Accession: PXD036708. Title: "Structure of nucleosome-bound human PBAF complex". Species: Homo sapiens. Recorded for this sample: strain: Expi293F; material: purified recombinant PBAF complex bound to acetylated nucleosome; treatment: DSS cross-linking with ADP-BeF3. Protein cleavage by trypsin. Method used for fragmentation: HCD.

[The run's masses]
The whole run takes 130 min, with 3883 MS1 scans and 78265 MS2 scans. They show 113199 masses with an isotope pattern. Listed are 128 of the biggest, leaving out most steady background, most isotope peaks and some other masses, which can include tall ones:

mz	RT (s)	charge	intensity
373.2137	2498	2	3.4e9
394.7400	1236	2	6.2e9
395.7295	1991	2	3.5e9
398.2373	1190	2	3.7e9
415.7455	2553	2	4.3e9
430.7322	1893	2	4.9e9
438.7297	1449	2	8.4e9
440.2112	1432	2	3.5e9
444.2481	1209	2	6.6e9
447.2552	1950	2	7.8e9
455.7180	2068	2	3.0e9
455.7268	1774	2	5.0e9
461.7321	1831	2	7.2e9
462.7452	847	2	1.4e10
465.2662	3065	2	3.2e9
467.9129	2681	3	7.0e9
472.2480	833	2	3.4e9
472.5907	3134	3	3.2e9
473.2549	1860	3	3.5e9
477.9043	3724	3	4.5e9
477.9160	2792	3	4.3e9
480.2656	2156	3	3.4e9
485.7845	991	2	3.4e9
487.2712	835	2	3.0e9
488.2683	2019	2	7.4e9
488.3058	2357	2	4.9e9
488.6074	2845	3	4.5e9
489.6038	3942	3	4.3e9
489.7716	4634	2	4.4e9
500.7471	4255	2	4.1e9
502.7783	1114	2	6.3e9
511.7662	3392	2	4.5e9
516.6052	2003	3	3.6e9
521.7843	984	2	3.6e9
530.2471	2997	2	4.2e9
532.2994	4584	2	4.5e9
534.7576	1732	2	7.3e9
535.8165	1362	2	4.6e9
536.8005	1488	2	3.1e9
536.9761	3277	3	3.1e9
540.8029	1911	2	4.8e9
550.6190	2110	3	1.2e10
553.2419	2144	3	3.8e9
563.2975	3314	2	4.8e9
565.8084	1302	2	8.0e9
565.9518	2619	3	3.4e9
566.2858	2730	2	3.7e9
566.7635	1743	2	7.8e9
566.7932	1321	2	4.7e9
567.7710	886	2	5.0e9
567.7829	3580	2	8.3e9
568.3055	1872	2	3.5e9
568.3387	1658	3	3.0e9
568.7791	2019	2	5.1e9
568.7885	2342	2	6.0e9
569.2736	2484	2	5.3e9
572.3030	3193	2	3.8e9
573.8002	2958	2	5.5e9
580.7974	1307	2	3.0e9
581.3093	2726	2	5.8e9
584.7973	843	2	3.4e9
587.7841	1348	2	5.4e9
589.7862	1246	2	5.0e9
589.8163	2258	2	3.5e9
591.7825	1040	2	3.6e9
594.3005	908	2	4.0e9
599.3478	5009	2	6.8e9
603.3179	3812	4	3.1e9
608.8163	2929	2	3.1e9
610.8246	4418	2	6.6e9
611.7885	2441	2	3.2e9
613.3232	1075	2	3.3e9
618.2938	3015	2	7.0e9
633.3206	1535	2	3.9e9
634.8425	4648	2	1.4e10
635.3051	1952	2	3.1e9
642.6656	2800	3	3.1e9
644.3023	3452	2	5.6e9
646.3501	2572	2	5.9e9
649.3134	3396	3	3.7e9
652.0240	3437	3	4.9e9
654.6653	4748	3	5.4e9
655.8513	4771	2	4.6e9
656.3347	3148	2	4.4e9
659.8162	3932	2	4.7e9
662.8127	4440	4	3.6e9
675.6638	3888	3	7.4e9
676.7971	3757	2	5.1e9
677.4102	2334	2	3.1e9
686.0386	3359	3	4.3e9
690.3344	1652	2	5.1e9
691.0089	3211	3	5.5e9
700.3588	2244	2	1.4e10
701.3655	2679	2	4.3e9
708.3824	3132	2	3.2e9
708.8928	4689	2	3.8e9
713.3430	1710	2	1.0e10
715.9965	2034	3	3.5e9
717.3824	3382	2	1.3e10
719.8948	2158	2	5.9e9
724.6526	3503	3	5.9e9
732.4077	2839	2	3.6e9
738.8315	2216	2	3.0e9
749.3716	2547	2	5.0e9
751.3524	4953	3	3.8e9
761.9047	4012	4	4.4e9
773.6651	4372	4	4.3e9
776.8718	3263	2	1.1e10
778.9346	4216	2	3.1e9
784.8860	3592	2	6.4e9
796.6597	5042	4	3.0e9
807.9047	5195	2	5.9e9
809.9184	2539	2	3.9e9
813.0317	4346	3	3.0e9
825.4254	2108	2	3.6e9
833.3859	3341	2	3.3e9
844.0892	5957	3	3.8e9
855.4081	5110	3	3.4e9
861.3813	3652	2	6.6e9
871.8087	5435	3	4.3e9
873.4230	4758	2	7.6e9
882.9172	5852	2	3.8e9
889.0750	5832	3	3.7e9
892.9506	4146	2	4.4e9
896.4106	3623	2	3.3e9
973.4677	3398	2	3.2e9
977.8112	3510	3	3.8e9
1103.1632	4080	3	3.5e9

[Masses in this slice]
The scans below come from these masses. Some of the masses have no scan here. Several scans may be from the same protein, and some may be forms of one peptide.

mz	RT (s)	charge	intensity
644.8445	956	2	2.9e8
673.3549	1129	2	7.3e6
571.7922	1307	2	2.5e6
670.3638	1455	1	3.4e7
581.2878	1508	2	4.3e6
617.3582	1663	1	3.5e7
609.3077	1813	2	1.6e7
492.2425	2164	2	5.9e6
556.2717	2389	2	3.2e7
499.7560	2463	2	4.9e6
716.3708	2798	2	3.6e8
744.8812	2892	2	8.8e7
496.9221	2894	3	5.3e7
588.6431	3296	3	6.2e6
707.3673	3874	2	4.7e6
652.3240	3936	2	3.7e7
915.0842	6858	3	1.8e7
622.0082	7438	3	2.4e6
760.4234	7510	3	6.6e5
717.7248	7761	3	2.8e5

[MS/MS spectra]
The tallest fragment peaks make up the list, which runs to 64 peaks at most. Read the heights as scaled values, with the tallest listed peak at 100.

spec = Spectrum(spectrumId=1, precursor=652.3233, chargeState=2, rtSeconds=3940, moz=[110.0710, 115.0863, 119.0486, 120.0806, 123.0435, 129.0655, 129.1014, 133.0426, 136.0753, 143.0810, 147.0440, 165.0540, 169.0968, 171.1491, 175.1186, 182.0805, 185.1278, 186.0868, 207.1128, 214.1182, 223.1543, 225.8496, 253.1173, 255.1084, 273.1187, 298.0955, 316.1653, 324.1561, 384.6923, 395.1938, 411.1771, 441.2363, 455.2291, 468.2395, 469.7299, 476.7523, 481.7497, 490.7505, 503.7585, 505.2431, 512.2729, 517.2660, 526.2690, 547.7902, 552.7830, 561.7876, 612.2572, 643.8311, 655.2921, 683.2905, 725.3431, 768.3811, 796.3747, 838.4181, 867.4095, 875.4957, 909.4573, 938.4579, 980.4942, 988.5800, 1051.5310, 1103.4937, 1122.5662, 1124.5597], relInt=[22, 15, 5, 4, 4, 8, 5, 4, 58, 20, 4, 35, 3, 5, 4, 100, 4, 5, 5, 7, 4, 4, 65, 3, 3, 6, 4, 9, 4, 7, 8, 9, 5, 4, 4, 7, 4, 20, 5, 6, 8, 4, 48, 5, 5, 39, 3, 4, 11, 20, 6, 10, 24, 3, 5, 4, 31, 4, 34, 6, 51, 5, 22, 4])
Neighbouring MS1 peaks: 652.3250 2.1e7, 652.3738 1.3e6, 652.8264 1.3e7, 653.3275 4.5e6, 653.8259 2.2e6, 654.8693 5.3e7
Candidates, best first:
1) AGGSLC(+57.02)HILAAAY, 0.99
Source protein: SWI/SNF complex subunit SMARCC2 (SMARCC2, Q8TAQ2)
Interpreted peaks: H immonium (110.0710); int AA-CO (115.0863); b2 (129.0655); C(cam) immonium (133.0426); Y immonium (136.0753); int AA (143.0810); y1 (182.0805); int LA (185.1278); b3 (186.0868); int AAA (214.1182); y2 (253.1173); b4-H2O (255.1084); b4 (273.1187); int C(+57.02)H (298.0955); y3 (324.1561); y4 (395.1938); int LC(+57.02)H (411.1771); b9++ (455.2291); b10-H2O++ (481.7497); b10++ (490.7505); b11-H2O++ (517.2660); b11++ (526.2690); b12-H2O++ (552.7830); b12++ (561.7876); a7 (655.2921); b7 (683.2905); a8 (768.3811); b8 (796.3747); b9 (909.4573); b10 (980.4942); b11 (1051.5310); b12 (1122.5662)

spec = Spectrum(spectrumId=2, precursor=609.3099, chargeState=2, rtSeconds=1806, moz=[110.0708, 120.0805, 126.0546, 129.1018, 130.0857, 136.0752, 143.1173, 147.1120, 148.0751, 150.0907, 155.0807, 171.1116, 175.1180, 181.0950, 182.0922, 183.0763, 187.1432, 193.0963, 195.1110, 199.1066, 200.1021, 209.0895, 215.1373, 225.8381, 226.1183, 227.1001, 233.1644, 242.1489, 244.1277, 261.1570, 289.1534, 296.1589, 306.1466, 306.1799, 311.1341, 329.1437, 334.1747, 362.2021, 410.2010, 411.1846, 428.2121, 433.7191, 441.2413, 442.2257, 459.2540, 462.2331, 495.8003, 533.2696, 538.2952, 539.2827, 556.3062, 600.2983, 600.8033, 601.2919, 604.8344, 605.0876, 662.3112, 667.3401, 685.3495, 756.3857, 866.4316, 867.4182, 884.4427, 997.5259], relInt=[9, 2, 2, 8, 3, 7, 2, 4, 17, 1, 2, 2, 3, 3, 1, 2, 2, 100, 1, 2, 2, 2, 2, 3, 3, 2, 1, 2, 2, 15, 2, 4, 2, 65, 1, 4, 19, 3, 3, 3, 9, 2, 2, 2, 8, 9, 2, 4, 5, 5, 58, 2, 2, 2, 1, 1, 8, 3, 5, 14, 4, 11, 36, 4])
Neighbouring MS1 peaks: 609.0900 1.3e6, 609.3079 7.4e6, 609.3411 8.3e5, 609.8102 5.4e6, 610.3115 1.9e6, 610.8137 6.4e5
Candidates, best first:
1) (+57.02)-YIQAEPPTNK, 0.85
2) anything else, 0.15
Source protein: SWI/SNF complex subunit SMARCC2 (SMARCC2, Q8TAQ2)
Interpreted peaks: y1-H2O (129.1018); y1-NH3 (130.0857); Y immonium (136.0752); y1 (147.1120); int PT-CO (171.1116); int PT-H2O (181.0950); a1 (193.0963); int PP (195.1110); int PT (199.1066); int QA (200.1021); int EP-H2O (209.0895); int EP (227.1001); int IQ (242.1489); y2-NH3 (244.1277); y2 (261.1570); int PPT (296.1589); a2 (306.1799); int QAE-H2O (311.1341); int QAE (329.1437); b2 (334.1747); y3 (362.2021); int PPTN (410.2010); y8-H2O++ (433.7191); y4-H2O (441.2413); y4-NH3 (442.2257); y4 (459.2540); b3 (462.2331); b4 (533.2696); y5-H2O (538.2952); y5-NH3 (539.2827); y5 (556.3062); precursor-H2O++ (600.2983); b5 (662.3112); y6-H2O (667.3401); y6 (685.3495); y7 (756.3857); y8-H2O (866.4316); y8-NH3 (867.4182); y8 (884.4427); y9 (997.5259)

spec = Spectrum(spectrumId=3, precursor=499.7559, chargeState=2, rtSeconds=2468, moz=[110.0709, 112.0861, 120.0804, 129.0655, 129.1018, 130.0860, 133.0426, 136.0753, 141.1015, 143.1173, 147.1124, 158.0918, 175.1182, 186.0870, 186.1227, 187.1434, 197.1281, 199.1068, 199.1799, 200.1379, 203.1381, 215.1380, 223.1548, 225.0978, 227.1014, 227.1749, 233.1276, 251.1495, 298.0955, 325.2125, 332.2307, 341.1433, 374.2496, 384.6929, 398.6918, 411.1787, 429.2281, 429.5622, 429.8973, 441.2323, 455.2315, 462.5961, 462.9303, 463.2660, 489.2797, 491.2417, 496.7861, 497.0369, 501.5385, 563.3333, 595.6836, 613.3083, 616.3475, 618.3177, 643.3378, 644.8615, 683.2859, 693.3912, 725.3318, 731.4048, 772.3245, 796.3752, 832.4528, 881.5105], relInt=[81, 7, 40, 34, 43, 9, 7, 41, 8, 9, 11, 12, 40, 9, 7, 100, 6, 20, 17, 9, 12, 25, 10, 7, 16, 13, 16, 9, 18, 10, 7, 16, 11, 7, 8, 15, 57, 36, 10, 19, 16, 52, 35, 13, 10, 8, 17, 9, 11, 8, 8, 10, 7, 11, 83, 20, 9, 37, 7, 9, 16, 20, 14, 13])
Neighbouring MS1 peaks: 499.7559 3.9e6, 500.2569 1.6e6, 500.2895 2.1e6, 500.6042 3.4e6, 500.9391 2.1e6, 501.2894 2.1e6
Relative to scan 1, the neutral mass is about 305.13 Da lighter. The peaks in common include that scan's b2, b3, b7, b8 and b9++.
Candidates, best first:
1) AGGSLC(+57.02)HILA, 0.70
2) anything else, 0.30
Source protein: SWI/SNF complex subunit SMARCC2 (SMARCC2, Q8TAQ2), if the peptide is right
Interpreted peaks: H immonium (110.0709); b2 (129.0655); C(cam) immonium (133.0426); a3 (158.0918); b3 (186.0870); y2 (203.1381); b8++ (398.6918); b9++ (455.2315); precursor-NH3++ (491.2417); y5 (613.3083); b7 (683.2859); b8 (796.3752)

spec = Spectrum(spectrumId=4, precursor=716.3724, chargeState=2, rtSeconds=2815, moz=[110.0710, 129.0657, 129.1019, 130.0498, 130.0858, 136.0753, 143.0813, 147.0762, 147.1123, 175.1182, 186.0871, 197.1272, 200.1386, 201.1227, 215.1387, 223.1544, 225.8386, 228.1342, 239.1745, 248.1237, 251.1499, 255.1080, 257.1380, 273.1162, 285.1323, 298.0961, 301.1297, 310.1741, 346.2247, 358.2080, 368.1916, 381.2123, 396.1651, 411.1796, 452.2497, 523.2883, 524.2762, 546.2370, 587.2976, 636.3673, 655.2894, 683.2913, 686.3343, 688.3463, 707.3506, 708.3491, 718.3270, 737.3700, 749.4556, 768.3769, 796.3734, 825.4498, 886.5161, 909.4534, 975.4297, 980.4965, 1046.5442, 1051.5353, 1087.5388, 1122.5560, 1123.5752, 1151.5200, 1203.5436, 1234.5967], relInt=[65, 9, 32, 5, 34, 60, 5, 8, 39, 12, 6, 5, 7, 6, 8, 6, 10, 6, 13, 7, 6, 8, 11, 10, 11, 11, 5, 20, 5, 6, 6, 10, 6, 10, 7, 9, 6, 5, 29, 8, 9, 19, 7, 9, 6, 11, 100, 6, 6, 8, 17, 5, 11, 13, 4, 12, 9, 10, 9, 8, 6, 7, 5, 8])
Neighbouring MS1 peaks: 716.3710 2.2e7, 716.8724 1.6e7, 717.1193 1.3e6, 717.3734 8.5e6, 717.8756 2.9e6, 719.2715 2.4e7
Against scan 1, this peptide measures about 128.10 Da heavier. Shared peaks include scan 1's b2, b3, b4, b7, b8, b9, b10 and b11. Moved by the same mass: that scan's y1 to 310.1741 (y2 here), y2 to 381.2123 (y3 here), y3 to 452.2497 (y4 here), y4 to 523.2883 (y5 here).
Candidates, best first:
1) AGGSLC(+57.02)HILAAAYK, 0.99
Source protein: SWI/SNF complex subunit SMARCC2 (SMARCC2, Q8TAQ2)
Interpreted peaks: H immonium (110.0710); b2 (129.0657); y1-H2O (129.1019); y1-NH3 (130.0858); Y immonium (136.0753); int AA (143.0813); y1 (147.1123); b3 (186.0871); int SL (201.1227); int HI-CO (223.1544); int HI (251.1499); b4-H2O (255.1080); b4 (273.1162); int C(+57.02)H (298.0961); y2 (310.1741); b5-H2O (368.1916); y3 (381.2123); int LC(+57.02)H (411.1796); y4 (452.2497); y5 (523.2883); b6 (546.2370); y6 (636.3673); b7 (683.2913); y7 (749.4556); a8 (768.3769); b8 (796.3734); y8 (886.5161); b9 (909.4534); b10 (980.4965); y9 (1046.5442); b11 (1051.5353)

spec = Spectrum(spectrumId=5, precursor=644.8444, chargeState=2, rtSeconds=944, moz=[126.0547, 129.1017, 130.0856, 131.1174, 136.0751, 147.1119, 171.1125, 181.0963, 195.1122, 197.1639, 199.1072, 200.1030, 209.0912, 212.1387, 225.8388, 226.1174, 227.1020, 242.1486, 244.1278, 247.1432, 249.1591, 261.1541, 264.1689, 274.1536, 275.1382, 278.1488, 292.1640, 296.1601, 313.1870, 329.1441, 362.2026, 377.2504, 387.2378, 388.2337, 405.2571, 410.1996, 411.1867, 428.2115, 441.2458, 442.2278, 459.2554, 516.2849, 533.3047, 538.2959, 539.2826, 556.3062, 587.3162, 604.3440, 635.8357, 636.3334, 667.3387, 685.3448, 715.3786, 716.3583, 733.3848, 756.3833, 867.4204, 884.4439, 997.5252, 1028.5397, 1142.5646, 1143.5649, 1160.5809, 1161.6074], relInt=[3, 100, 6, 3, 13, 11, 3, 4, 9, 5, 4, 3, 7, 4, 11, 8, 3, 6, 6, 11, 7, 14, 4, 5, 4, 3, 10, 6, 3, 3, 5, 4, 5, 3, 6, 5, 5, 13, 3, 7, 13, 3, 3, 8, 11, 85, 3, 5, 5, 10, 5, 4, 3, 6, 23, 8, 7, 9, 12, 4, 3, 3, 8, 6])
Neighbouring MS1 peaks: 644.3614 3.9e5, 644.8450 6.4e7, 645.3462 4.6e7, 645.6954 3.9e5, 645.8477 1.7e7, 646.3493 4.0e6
Compared with scan 2, this peptide measures about 71.07 Da heavier. Shared peaks include scan 2's y2, y3, y4, y5, y6, y7, y8 and y9. Shifted by that mass: scan 2's b3 to 533.3047 (b4 here), b4 to 604.3440 (b5 here), b5 to 733.3848 (b6 here).
Candidates, best first:
1) KYIQAEPPTNK, 0.99
Source protein: SWI/SNF complex subunit SMARCC2 (SMARCC2, Q8TAQ2)
Interpreted peaks: y1-H2O (129.1017); y1-NH3 (130.0856); Y immonium (136.0751); y1 (147.1119); int PT-CO (171.1125); int PT-H2O (181.0963); int PP (195.1122); int PT (199.1072); int QA (200.1030); int EP-H2O (209.0912); int EP (227.1020); int IQ (242.1486); y2-NH3 (244.1278); y2 (261.1541); a2 (264.1689); b2-H2O (274.1536); b2-NH3 (275.1382); int PPT-H2O (278.1488); b2 (292.1640); int PPT (296.1601); int IQA (313.1870); int QAE (329.1441); y3 (362.2026); a3 (377.2504); b3-H2O (387.2378); int PPTN (410.1996); y4-H2O (441.2458); y4-NH3 (442.2278); y4 (459.2554); b4-NH3 (516.2849); b4 (533.3047); y5-H2O (538.2959); y5-NH3 (539.2826); y5 (556.3062); b5-NH3 (587.3162); b5 (604.3440); precursor-H2O++ (635.8357); precursor-NH3++ (636.3334); y6-H2O (667.3387); y6 (685.3448); b6-H2O (715.3786); b6-NH3 (716.3583); b6 (733.3848); y7 (756.3833); y8-NH3 (867.4204); y8 (884.4439); y9 (997.5252); b9 (1028.5397); b10 (1142.5646); y10-NH3 (1143.5649); y10 (1160.5809)

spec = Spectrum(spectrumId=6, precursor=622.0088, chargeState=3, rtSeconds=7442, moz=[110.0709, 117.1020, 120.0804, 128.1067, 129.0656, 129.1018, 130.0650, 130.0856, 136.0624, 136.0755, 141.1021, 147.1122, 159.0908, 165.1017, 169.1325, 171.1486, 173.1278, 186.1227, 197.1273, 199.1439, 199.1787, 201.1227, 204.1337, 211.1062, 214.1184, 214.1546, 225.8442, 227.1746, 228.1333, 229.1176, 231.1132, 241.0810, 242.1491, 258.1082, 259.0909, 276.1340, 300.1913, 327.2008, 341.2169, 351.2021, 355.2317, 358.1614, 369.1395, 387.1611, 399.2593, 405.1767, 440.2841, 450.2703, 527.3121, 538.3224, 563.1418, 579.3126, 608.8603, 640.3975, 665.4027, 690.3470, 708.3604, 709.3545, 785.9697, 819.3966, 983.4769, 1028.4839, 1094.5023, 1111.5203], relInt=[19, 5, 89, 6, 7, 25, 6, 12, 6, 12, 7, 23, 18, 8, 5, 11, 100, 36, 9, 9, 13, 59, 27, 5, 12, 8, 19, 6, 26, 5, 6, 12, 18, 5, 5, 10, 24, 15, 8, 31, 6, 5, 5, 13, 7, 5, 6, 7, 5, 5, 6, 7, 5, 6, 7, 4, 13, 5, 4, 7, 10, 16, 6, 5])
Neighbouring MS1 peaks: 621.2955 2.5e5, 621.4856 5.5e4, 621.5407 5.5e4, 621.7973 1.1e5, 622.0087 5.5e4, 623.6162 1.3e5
Candidates, best first:
1) SLVVQLLQFQEEVFGK, 0.99
Source protein: SWI/SNF complex subunit SMARCC2 (SMARCC2, Q8TAQ2)
Interpreted peaks: F immonium (120.0804); y1-H2O (129.1018); y1-NH3 (130.0856); y1 (147.1122); int VV-CO (171.1486); a2 (173.1278); y2-H2O (186.1227); int VV (199.1439); int LL-CO (199.1787); b2 (201.1227); y2 (204.1337); int EV-H2O (211.1062); int QL-CO (214.1546); int LL (227.1746); int VQ (228.1333); int EV (229.1176); int EE-H2O (241.0810); int QL (242.1491); int QE (258.1082); int EE (259.0909); int QF (276.1340); b3 (300.1913); int VVQ (327.2008); int VQL (341.2169); y3 (351.2021); int QLL (355.2317); int EEV (358.1614); b4 (399.2593); int FQE (405.1767); int LVVQ (440.2841); y4 (450.2703); b5 (527.3121); y5 (579.3126); b6 (640.3975); y6-H2O (690.3470); y6 (708.3604); y8 (983.4769); y9-NH3 (1094.5023)

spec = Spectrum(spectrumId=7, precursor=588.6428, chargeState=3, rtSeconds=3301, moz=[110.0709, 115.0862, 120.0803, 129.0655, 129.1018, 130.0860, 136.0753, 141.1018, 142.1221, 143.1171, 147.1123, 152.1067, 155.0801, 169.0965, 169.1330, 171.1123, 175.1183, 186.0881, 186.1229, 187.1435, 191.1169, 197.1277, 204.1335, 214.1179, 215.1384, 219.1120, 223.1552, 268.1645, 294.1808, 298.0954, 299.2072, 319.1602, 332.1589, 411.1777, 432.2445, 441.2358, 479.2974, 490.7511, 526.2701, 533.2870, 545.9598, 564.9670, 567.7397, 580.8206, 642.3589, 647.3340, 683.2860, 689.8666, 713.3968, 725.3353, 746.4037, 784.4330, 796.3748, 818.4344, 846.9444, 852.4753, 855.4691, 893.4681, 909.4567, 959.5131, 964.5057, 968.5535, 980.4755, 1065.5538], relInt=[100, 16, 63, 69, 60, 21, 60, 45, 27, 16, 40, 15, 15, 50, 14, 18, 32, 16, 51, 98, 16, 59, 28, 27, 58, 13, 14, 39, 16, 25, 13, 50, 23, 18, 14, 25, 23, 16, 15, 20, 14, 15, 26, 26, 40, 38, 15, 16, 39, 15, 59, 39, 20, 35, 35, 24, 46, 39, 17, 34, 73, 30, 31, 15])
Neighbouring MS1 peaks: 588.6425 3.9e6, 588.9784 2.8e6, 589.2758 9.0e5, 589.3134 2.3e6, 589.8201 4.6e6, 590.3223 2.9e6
Against scan 4, this peptide measures about 332.18 Da heavier. The peaks in common include that scan's b2, b3, b7, b8, b9 and y1. Moved by the same mass: that scan's y2 to 642.3589 (y4 here), y3 to 713.3968 (y5 here), y4 to 784.4330 (y6 here), y5 to 855.4691 (y7 here), y6 to 968.5535 (y8 here).
Candidates, best first:
1) AGGSLC(+57.02)HILAAAYK(+57.02)FK, 0.90
Source protein: SWI/SNF complex subunit SMARCC2 (SMARCC2, Q8TAQ2)
Interpreted peaks: H immonium (110.0709); F immonium (120.0803); b2 (129.0655); y1-H2O (129.1018); y1-NH3 (130.0860); Y immonium (136.0753); y1 (147.1123); b3 (186.0881); int AAA (214.1179); y2 (294.1808); int LC(+57.02)H (411.1777); y3 (479.2974); b10++ (490.7511); b11++ (526.2701); y14+++ (545.9598); y15+++ (564.9670); y4 (642.3589); b7 (683.2860); y11++ (689.8666); y5 (713.3968); y12++ (746.4037); y6 (784.4330); b8 (796.3748); y14++ (818.4344); y15++ (846.9444); y7 (855.4691); b9 (909.4567); y8 (968.5535)

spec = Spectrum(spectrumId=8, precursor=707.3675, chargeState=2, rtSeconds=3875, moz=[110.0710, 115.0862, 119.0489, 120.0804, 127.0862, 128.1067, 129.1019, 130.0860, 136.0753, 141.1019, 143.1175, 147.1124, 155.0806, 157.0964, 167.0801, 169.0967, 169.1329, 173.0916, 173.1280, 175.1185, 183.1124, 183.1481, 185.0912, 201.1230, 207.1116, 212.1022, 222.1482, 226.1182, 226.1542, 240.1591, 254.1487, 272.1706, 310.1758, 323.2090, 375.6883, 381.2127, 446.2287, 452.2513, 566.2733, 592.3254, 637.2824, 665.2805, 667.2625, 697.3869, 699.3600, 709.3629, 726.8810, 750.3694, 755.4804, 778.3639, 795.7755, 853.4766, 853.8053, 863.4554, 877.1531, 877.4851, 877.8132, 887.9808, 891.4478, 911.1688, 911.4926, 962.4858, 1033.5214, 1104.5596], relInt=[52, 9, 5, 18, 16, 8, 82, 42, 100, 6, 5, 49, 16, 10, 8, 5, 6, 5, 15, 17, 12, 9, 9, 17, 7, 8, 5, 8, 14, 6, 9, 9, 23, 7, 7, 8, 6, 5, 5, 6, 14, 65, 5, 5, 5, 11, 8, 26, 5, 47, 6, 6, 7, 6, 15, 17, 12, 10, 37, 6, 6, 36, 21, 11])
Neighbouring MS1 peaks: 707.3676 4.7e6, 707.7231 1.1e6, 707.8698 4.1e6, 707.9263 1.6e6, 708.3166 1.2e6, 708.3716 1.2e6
Against scan 4, the neutral mass is about 18.01 Da lighter. The peaks in common include scan 4's y1, y2, y3 and y4. Moved by the same mass: that scan's b7 to 665.2805, b8 to 778.3639, b9 to 891.4478, b10 to 962.4858, b11 to 1033.5214.
Candidates, best first:
1) AGGS(-18.01)LC(+57.02)HILAAAYK, 0.80
2) anything else, 0.20
Source protein: SWI/SNF complex subunit SMARCC2 (SMARCC2, Q8TAQ2), if the peptide is right
Interpreted peaks: H immonium (110.0710); y1-H2O (129.1019); y1-NH3 (130.0860); Y immonium (136.0753); y1 (147.1124); int S(-18.01)L (183.1124); y2 (310.1758); y3 (381.2127); b9++ (446.2287); y4 (452.2513); a7 (637.2824); b7 (665.2805); a8 (750.3694); b8 (778.3639); a9 (863.4554); b9 (891.4478); b10 (962.4858); b11 (1033.5214); b12 (1104.5596)

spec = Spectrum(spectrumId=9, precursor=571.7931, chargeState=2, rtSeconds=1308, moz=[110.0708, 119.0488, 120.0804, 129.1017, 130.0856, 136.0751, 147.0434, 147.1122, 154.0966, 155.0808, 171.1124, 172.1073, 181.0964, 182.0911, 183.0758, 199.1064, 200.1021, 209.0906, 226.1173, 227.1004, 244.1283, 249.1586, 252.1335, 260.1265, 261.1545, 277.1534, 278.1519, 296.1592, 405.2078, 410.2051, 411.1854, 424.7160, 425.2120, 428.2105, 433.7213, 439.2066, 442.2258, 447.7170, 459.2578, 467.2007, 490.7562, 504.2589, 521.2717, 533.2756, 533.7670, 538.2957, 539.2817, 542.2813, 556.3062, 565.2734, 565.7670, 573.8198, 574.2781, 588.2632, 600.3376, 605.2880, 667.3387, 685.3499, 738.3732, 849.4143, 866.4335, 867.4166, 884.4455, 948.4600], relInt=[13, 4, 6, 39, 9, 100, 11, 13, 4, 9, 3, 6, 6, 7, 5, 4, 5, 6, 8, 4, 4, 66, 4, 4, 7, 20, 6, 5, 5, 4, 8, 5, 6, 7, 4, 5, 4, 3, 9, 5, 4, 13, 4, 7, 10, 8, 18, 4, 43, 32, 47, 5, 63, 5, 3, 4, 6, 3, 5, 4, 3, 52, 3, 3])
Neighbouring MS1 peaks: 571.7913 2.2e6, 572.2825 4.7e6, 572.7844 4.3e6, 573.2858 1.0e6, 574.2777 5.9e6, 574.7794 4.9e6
Candidates, best first: no peptide assigned

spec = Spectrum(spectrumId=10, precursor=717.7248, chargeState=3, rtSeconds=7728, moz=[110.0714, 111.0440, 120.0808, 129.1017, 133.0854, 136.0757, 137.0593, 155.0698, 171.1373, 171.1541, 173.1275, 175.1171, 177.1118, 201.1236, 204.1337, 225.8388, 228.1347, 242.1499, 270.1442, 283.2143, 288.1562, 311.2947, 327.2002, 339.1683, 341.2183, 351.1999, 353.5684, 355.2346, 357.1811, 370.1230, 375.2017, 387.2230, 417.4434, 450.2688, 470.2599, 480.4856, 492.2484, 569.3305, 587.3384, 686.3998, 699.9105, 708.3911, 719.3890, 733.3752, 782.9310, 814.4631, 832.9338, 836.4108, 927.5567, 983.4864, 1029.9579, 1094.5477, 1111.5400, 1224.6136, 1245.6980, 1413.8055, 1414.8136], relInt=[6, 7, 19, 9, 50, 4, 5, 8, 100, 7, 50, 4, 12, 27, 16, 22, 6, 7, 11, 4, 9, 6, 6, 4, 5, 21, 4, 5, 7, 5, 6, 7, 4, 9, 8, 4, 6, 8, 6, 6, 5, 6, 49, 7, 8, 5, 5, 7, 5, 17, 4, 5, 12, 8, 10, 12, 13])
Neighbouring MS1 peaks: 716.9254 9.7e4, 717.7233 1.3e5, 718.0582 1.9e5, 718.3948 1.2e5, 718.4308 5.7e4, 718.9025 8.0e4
Against scan 6, this peptide measures about 287.15 Da heavier. Shared peaks include scan 6's b2, y2, y3, y4 and y8. Shifted by that mass: scan 6's b3 to 587.3384 (b6 here), b4 to 686.3998 (b7 here), b5 to 814.4631 (b8 here), b6 to 927.5567 (b9 here).
Candidates, best first:
1) SLSSLVVQLLQFQEEVFGK, 0.99
Source protein: SWI/SNF complex subunit SMARCC2 (SMARCC2, Q8TAQ2)
Interpreted peaks: F immonium (120.0808); y1-H2O (129.1017); a2 (173.1275); b2 (201.1236); y2 (204.1337); b3-H2O (270.1442); b3 (288.1562); int VVQ (327.2002); int VQL (341.2183); y3 (351.1999); int QLL (355.2346); b4-H2O (357.1811); int SSLV (387.2230); y4 (450.2688); b5-H2O (470.2599); y8++ (492.2484); b6-H2O (569.3305); b6 (587.3384); b7 (686.3998); y12++ (733.3752); y13++ (782.9310); b8 (814.4631); y7 (836.4108); b9 (927.5567); y8 (983.4864); y9 (1111.5400); y10 (1224.6136)

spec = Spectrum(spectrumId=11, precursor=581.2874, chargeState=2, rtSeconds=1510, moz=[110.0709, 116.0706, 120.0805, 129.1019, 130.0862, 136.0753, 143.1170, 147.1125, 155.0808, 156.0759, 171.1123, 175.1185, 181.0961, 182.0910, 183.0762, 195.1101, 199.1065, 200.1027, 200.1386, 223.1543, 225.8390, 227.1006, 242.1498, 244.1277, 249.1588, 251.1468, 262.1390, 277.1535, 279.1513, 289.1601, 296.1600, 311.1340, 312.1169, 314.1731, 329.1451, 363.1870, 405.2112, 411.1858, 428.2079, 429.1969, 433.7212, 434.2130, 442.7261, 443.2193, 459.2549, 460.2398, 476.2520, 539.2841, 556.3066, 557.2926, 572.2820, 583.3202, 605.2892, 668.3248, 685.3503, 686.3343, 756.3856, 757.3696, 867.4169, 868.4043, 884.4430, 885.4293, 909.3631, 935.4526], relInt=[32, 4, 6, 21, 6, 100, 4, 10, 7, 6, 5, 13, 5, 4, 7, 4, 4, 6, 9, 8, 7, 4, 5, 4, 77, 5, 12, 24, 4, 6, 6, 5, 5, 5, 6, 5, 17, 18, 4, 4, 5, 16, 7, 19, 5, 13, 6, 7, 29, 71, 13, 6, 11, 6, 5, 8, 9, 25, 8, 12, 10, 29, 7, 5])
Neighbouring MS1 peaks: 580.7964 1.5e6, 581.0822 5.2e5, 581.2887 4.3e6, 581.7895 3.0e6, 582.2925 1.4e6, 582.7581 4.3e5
Candidates, best first:
1) YIQAEPPTN(+0.98)K, 0.99
Source protein: SWI/SNF complex subunit SMARCC2 (SMARCC2, Q8TAQ2)
Interpreted peaks: y1-H2O (129.1019); y1-NH3 (130.0862); Y immonium (136.0753); y1 (147.1125); int PT-CO (171.1123); int PT-H2O (181.0961); int PT (199.1065); int QA (200.1027); int EP (227.1006); int IQ (242.1498); y2-H2O (244.1277); a2 (249.1588); y2 (262.1390); b2 (277.1535); y5++ (279.1513); int PPT (296.1600); int QAE-H2O (311.1340); int QAE (329.1451); y3 (363.1870); b3 (405.2112); int PPTN(+0.98) (411.1858); y8-H2O++ (434.2130); y8++ (443.2193); y4 (460.2398); b4 (476.2520); y5-H2O (539.2841); y5 (557.2926); precursor-H2O++ (572.2820); b5 (605.2892); y6-H2O (668.3248); y6 (686.3343); y7 (757.3696); y8-H2O (867.4169); y8-NH3 (868.4043); y8 (885.4293)

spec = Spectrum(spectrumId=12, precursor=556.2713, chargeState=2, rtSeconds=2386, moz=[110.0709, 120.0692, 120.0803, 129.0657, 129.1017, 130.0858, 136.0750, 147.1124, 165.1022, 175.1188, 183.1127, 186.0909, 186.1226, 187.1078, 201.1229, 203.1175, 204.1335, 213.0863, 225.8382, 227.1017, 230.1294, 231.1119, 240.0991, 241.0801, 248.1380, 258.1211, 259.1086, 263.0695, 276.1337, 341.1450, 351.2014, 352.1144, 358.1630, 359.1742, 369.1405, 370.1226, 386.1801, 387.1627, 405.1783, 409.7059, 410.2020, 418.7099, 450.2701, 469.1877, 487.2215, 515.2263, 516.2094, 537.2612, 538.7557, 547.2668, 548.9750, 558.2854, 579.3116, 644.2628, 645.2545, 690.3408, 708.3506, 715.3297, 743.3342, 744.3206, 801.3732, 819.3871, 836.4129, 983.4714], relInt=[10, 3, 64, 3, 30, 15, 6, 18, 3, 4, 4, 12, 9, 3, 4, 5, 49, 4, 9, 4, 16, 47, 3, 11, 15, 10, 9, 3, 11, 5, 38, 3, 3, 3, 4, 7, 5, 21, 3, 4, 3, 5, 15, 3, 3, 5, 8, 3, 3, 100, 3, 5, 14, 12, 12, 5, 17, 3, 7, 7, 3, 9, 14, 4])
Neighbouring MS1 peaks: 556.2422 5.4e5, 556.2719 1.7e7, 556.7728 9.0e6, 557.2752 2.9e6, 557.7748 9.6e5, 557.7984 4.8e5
Against scan 6, the neutral mass is about 752.48 Da lighter. Recurring here: that scan's y1, y2, y3, y4, y5, y6 and y8.
Candidates, best first:
1) QFQEEVFGK, 0.99
Source protein: SWI/SNF complex subunit SMARCC2 (SMARCC2, Q8TAQ2)
Interpreted peaks: F immonium (120.0803); y1-H2O (129.1017); y1-NH3 (130.0858); y1 (147.1124); y2-H2O (186.1226); y2-NH3 (187.1078); y2 (204.1335); a2 (248.1380); b2-H2O (258.1211); b2-NH3 (259.1086); b2 (276.1337); y3 (351.2014); b3-H2O (386.1801); b3-NH3 (387.1627); int FQE (405.1783); y7-H2O++ (409.7059); y7++ (418.7099); y4 (450.2701); b4-H2O (515.2263); b4-NH3 (516.2094); precursor-H2O++ (547.2668); y5 (579.3116); b5-H2O (644.2628); b5-NH3 (645.2545); y6-H2O (690.3408); y6 (708.3506); b6-H2O (743.3342); b6-NH3 (744.3206); y7-NH3 (819.3871); y7 (836.4129); y8 (983.4714)

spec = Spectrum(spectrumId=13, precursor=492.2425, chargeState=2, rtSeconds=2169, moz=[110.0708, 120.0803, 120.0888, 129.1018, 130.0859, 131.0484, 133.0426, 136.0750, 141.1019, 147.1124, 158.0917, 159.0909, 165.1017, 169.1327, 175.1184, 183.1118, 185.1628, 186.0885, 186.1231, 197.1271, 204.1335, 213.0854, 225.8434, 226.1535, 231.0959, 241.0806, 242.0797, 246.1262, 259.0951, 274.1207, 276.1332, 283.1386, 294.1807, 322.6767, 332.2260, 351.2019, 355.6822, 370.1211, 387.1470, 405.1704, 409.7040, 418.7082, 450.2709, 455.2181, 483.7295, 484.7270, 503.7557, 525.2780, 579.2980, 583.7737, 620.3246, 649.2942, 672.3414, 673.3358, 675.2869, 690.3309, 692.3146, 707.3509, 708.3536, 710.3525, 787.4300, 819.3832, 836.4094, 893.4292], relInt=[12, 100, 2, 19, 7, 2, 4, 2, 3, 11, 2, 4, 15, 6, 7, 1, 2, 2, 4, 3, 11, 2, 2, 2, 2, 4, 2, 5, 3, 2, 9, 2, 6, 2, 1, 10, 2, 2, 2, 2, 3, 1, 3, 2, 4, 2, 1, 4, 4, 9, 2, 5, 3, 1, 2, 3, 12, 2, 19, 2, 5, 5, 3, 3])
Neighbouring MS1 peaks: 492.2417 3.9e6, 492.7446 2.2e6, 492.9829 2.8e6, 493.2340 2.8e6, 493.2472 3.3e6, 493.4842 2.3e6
Relative to scan 12, this peptide measures about 128.06 Da lighter. Shared peaks include scan 12's y1, y2, y3, y4, y6, y7 and y7++.
Candidates, best first:
1) FQEEVFGK, 0.99
Source protein: SWI/SNF complex subunit SMARCC2 (SMARCC2, Q8TAQ2)
Interpreted peaks: F immonium (120.0803); y1-H2O (129.1018); y1-NH3 (130.0859); y1 (147.1124); y2-H2O (186.1231); y2 (204.1335); b2 (276.1332); y3 (351.2019); int QEE (387.1470); b3 (405.1704); y7-H2O++ (409.7040); y7++ (418.7082); y4 (450.2709); precursor-NH3++ (483.7295); y6 (708.3536); y7 (836.4094)

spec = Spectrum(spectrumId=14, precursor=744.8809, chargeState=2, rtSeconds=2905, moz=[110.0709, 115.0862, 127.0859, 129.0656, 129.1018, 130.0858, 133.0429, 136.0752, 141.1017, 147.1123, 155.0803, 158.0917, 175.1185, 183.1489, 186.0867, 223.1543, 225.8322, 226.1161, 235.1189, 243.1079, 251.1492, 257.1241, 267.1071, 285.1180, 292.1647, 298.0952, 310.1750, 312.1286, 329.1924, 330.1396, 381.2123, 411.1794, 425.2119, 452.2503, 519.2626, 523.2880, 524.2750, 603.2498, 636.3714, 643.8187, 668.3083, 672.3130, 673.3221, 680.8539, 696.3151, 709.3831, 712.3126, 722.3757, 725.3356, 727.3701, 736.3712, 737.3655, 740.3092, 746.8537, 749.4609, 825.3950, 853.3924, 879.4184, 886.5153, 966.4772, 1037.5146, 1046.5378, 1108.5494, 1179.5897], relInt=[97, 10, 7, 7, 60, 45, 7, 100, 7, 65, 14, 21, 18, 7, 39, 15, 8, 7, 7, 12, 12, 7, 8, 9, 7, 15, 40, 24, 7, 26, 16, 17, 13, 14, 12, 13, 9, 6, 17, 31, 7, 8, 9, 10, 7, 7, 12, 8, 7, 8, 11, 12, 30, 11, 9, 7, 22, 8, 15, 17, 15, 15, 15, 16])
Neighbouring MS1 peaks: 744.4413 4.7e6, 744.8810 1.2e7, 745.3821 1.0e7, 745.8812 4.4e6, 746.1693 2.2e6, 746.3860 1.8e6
Against scan 4, this peptide measures about 57.02 Da heavier. Shared peaks include that scan's y2, y3, y4, y5, y6, y7, y8 and y9. Moved by the same mass: that scan's b2 to 186.0867, b3 to 243.1079, b4 to 330.1396, b6 to 603.2498, b7 to 740.3092.
Candidates, best first:
1) (+57.02)-AGGSLC(+57.02)HILAAAYK, 0.85
2) anything else, 0.15
Source protein: SWI/SNF complex subunit SMARCC2 (SMARCC2, Q8TAQ2)
Interpreted peaks: H immonium (110.0709); b1 (129.0656); y1-H2O (129.1018); y1-NH3 (130.0858); C(cam) immonium (133.0429); Y immonium (136.0752); y1 (147.1123); a2 (158.0917); b2 (186.0867); int HI-CO (223.1543); b3 (243.1079); int HI (251.1492); y2-H2O (292.1647); int C(+57.02)H (298.0952); y2 (310.1750); b4-H2O (312.1286); b4 (330.1396); y3 (381.2123); int LC(+57.02)H (411.1794); b5-H2O (425.2119); y4 (452.2503); b10++ (519.2626); y5 (523.2880); b6 (603.2498); y6 (636.3714); y13++ (680.8539); a7 (712.3126); precursor-NH3++ (736.3712); b7 (740.3092); y7 (749.4609); a8 (825.3950); b8 (853.3924); y8 (886.5153); b9 (966.4772); b10 (1037.5146); y9 (1046.5378); b11 (1108.5494); b12 (1179.5897)

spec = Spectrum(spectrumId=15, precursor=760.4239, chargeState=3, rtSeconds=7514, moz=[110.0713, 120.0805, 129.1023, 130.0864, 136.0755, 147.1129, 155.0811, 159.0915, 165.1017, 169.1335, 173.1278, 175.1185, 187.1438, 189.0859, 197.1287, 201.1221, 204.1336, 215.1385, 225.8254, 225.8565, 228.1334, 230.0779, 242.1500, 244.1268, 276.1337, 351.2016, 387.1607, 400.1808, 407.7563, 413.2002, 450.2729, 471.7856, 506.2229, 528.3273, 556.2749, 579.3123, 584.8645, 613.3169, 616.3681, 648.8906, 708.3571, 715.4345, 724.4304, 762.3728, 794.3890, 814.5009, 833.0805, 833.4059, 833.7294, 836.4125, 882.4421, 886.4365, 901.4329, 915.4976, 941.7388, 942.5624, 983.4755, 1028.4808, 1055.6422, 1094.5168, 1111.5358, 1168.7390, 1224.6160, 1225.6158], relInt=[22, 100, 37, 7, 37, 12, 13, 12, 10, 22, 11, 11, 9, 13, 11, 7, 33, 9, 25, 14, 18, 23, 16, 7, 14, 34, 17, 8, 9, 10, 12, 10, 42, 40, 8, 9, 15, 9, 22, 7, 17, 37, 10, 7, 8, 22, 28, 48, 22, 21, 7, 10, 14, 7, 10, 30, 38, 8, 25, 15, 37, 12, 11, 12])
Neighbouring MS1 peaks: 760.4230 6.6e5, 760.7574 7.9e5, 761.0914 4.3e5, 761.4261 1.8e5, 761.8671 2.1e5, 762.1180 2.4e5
Against scan 10, this peptide measures about 128.10 Da heavier. Shared peaks include that scan's y2, y3, y4, y7, y8, y9 and y10. Moved by the same mass: that scan's b6 to 715.4345 (b7 here), b7 to 814.5009 (b8 here), b8 to 942.5624 (b9 here), b9 to 1055.6422 (b10 here).
Candidates, best first:
1) KSLSSLVVQLLQFQEEVFGK, 0.99
Source protein: SWI/SNF complex subunit SMARCC2 (SMARCC2, Q8TAQ2)
Interpreted peaks: F immonium (120.0805); y1-H2O (129.1023); y1-NH3 (130.0864); y1 (147.1129); int SL-CO (173.1278); int SL (201.1221); y2 (204.1336); int VQ (228.1334); int QL (242.1500); int QF (276.1337); y3 (351.2016); b8++ (407.7563); y4 (450.2729); b9++ (471.7856); b10++ (528.3273); y9++ (556.2749); y5 (579.3123); b11++ (584.8645); b6 (616.3681); b12++ (648.8906); y6 (708.3571); b7 (715.4345); b8 (814.5009); y7 (836.4125); b16++ (915.4976); b9 (942.5624); y8 (983.4755); b10 (1055.6422); y9-NH3 (1094.5168); y9 (1111.5358); b11 (1168.7390); y10 (1224.6160); y10 M+1 (1225.6158)

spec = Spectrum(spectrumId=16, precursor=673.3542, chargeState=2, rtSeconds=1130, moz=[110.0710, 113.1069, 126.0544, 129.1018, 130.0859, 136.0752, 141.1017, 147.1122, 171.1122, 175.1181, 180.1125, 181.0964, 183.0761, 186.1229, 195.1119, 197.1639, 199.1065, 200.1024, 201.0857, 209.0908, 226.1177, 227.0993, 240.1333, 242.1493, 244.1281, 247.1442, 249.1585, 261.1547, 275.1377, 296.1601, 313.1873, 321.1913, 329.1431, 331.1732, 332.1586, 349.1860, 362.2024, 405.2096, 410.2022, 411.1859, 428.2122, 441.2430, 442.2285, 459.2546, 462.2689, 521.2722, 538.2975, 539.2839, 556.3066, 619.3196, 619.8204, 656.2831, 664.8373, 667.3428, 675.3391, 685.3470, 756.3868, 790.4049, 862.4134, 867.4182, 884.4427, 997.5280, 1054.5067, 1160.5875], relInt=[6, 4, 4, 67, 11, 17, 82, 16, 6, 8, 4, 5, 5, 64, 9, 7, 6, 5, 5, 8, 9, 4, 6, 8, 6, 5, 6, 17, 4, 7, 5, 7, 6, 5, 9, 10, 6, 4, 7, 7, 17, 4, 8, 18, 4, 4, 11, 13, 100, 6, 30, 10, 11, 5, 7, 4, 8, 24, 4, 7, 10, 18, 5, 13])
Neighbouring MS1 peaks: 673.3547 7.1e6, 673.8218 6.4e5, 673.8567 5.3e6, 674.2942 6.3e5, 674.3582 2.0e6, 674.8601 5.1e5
Against scan 5, the neutral mass is about 57.02 Da heavier. Recurring here: scan 5's y3, y4, y5, y6, y7, y8, y9 and y10. Moved by the same mass: scan 5's b2 to 349.1860, b6 to 790.4049.
Candidates, best first:
1) (+57.02)-KYIQAEPPTNK, 0.85
2) anything else, 0.15
Source protein: SWI/SNF complex subunit SMARCC2 (SMARCC2, Q8TAQ2)
Interpreted peaks: y1-H2O (129.1018); y1-NH3 (130.0859); Y immonium (136.0752); y1 (147.1122); int PT-CO (171.1122); int PT-H2O (181.0964); int AE-H2O (183.0761); b1 (186.1229); int PP (195.1119); int PT (199.1065); int QA (200.1024); int AE (201.0857); int IQ (242.1493); y2-NH3 (244.1281); y2 (261.1547); int PPT (296.1601); int IQA (313.1873); a2 (321.1913); int QAE (329.1431); b2-H2O (331.1732); b2-NH3 (332.1586); b2 (349.1860); y3 (362.2024); int YIQ (405.2096); int PPTN (410.2022); y4-H2O (441.2430); y4-NH3 (442.2285); y4 (459.2546); b3 (462.2689); y5-H2O (538.2975); y5-NH3 (539.2839); y5 (556.3066); precursor-NH3++ (664.8373); y6-H2O (667.3428); y6 (685.3470); y7 (756.3868); b6 (790.4049); y8-NH3 (867.4182); y8 (884.4427); y9 (997.5280); y10 (1160.5875)

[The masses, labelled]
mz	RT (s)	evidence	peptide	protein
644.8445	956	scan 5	KYIQAEPPTNK	SMARCC2
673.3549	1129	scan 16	(+57.02)-KYIQAEPPTNK	SMARCC2
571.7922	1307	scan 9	not assigned	-
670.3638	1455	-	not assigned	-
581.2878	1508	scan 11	YIQAEPPTN(+0.98)K	SMARCC2
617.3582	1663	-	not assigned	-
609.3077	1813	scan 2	(+57.02)-YIQAEPPTNK	SMARCC2
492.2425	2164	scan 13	FQEEVFGK	SMARCC2
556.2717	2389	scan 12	QFQEEVFGK	SMARCC2
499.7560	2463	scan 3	AGGSLC(+57.02)HILA (uncertain)	SMARCC2, if the peptide is right
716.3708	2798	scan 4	AGGSLC(+57.02)HILAAAYK	SMARCC2
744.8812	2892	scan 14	(+57.02)-AGGSLC(+57.02)HILAAAYK	SMARCC2
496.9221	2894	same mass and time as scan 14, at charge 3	(+57.02)-AGGSLC(+57.02)HILAAAYK	SMARCC2
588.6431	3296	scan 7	AGGSLC(+57.02)HILAAAYK(+57.02)FK	SMARCC2
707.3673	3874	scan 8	AGGS(-18.01)LC(+57.02)HILAAAYK (uncertain)	SMARCC2, if the peptide is right
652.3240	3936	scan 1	AGGSLC(+57.02)HILAAAY	SMARCC2
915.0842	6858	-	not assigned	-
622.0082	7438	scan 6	SLVVQLLQFQEEVFGK	SMARCC2
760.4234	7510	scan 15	KSLSSLVVQLLQFQEEVFGK	SMARCC2
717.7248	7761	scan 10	SLSSLVVQLLQFQEEVFGK	SMARCC2

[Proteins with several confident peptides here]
- Scans 1, 2, 4, 5, 6, 7, 10, 11, 12, 13, 14, 15 and 16: 10 peptides of SWI/SNF complex subunit SMARCC2 (SMARCC2, Q8TAQ2). These scans cover residues 37-66 and 86-101 of its 1214 residues. Scans 3 and 8 may belong here too.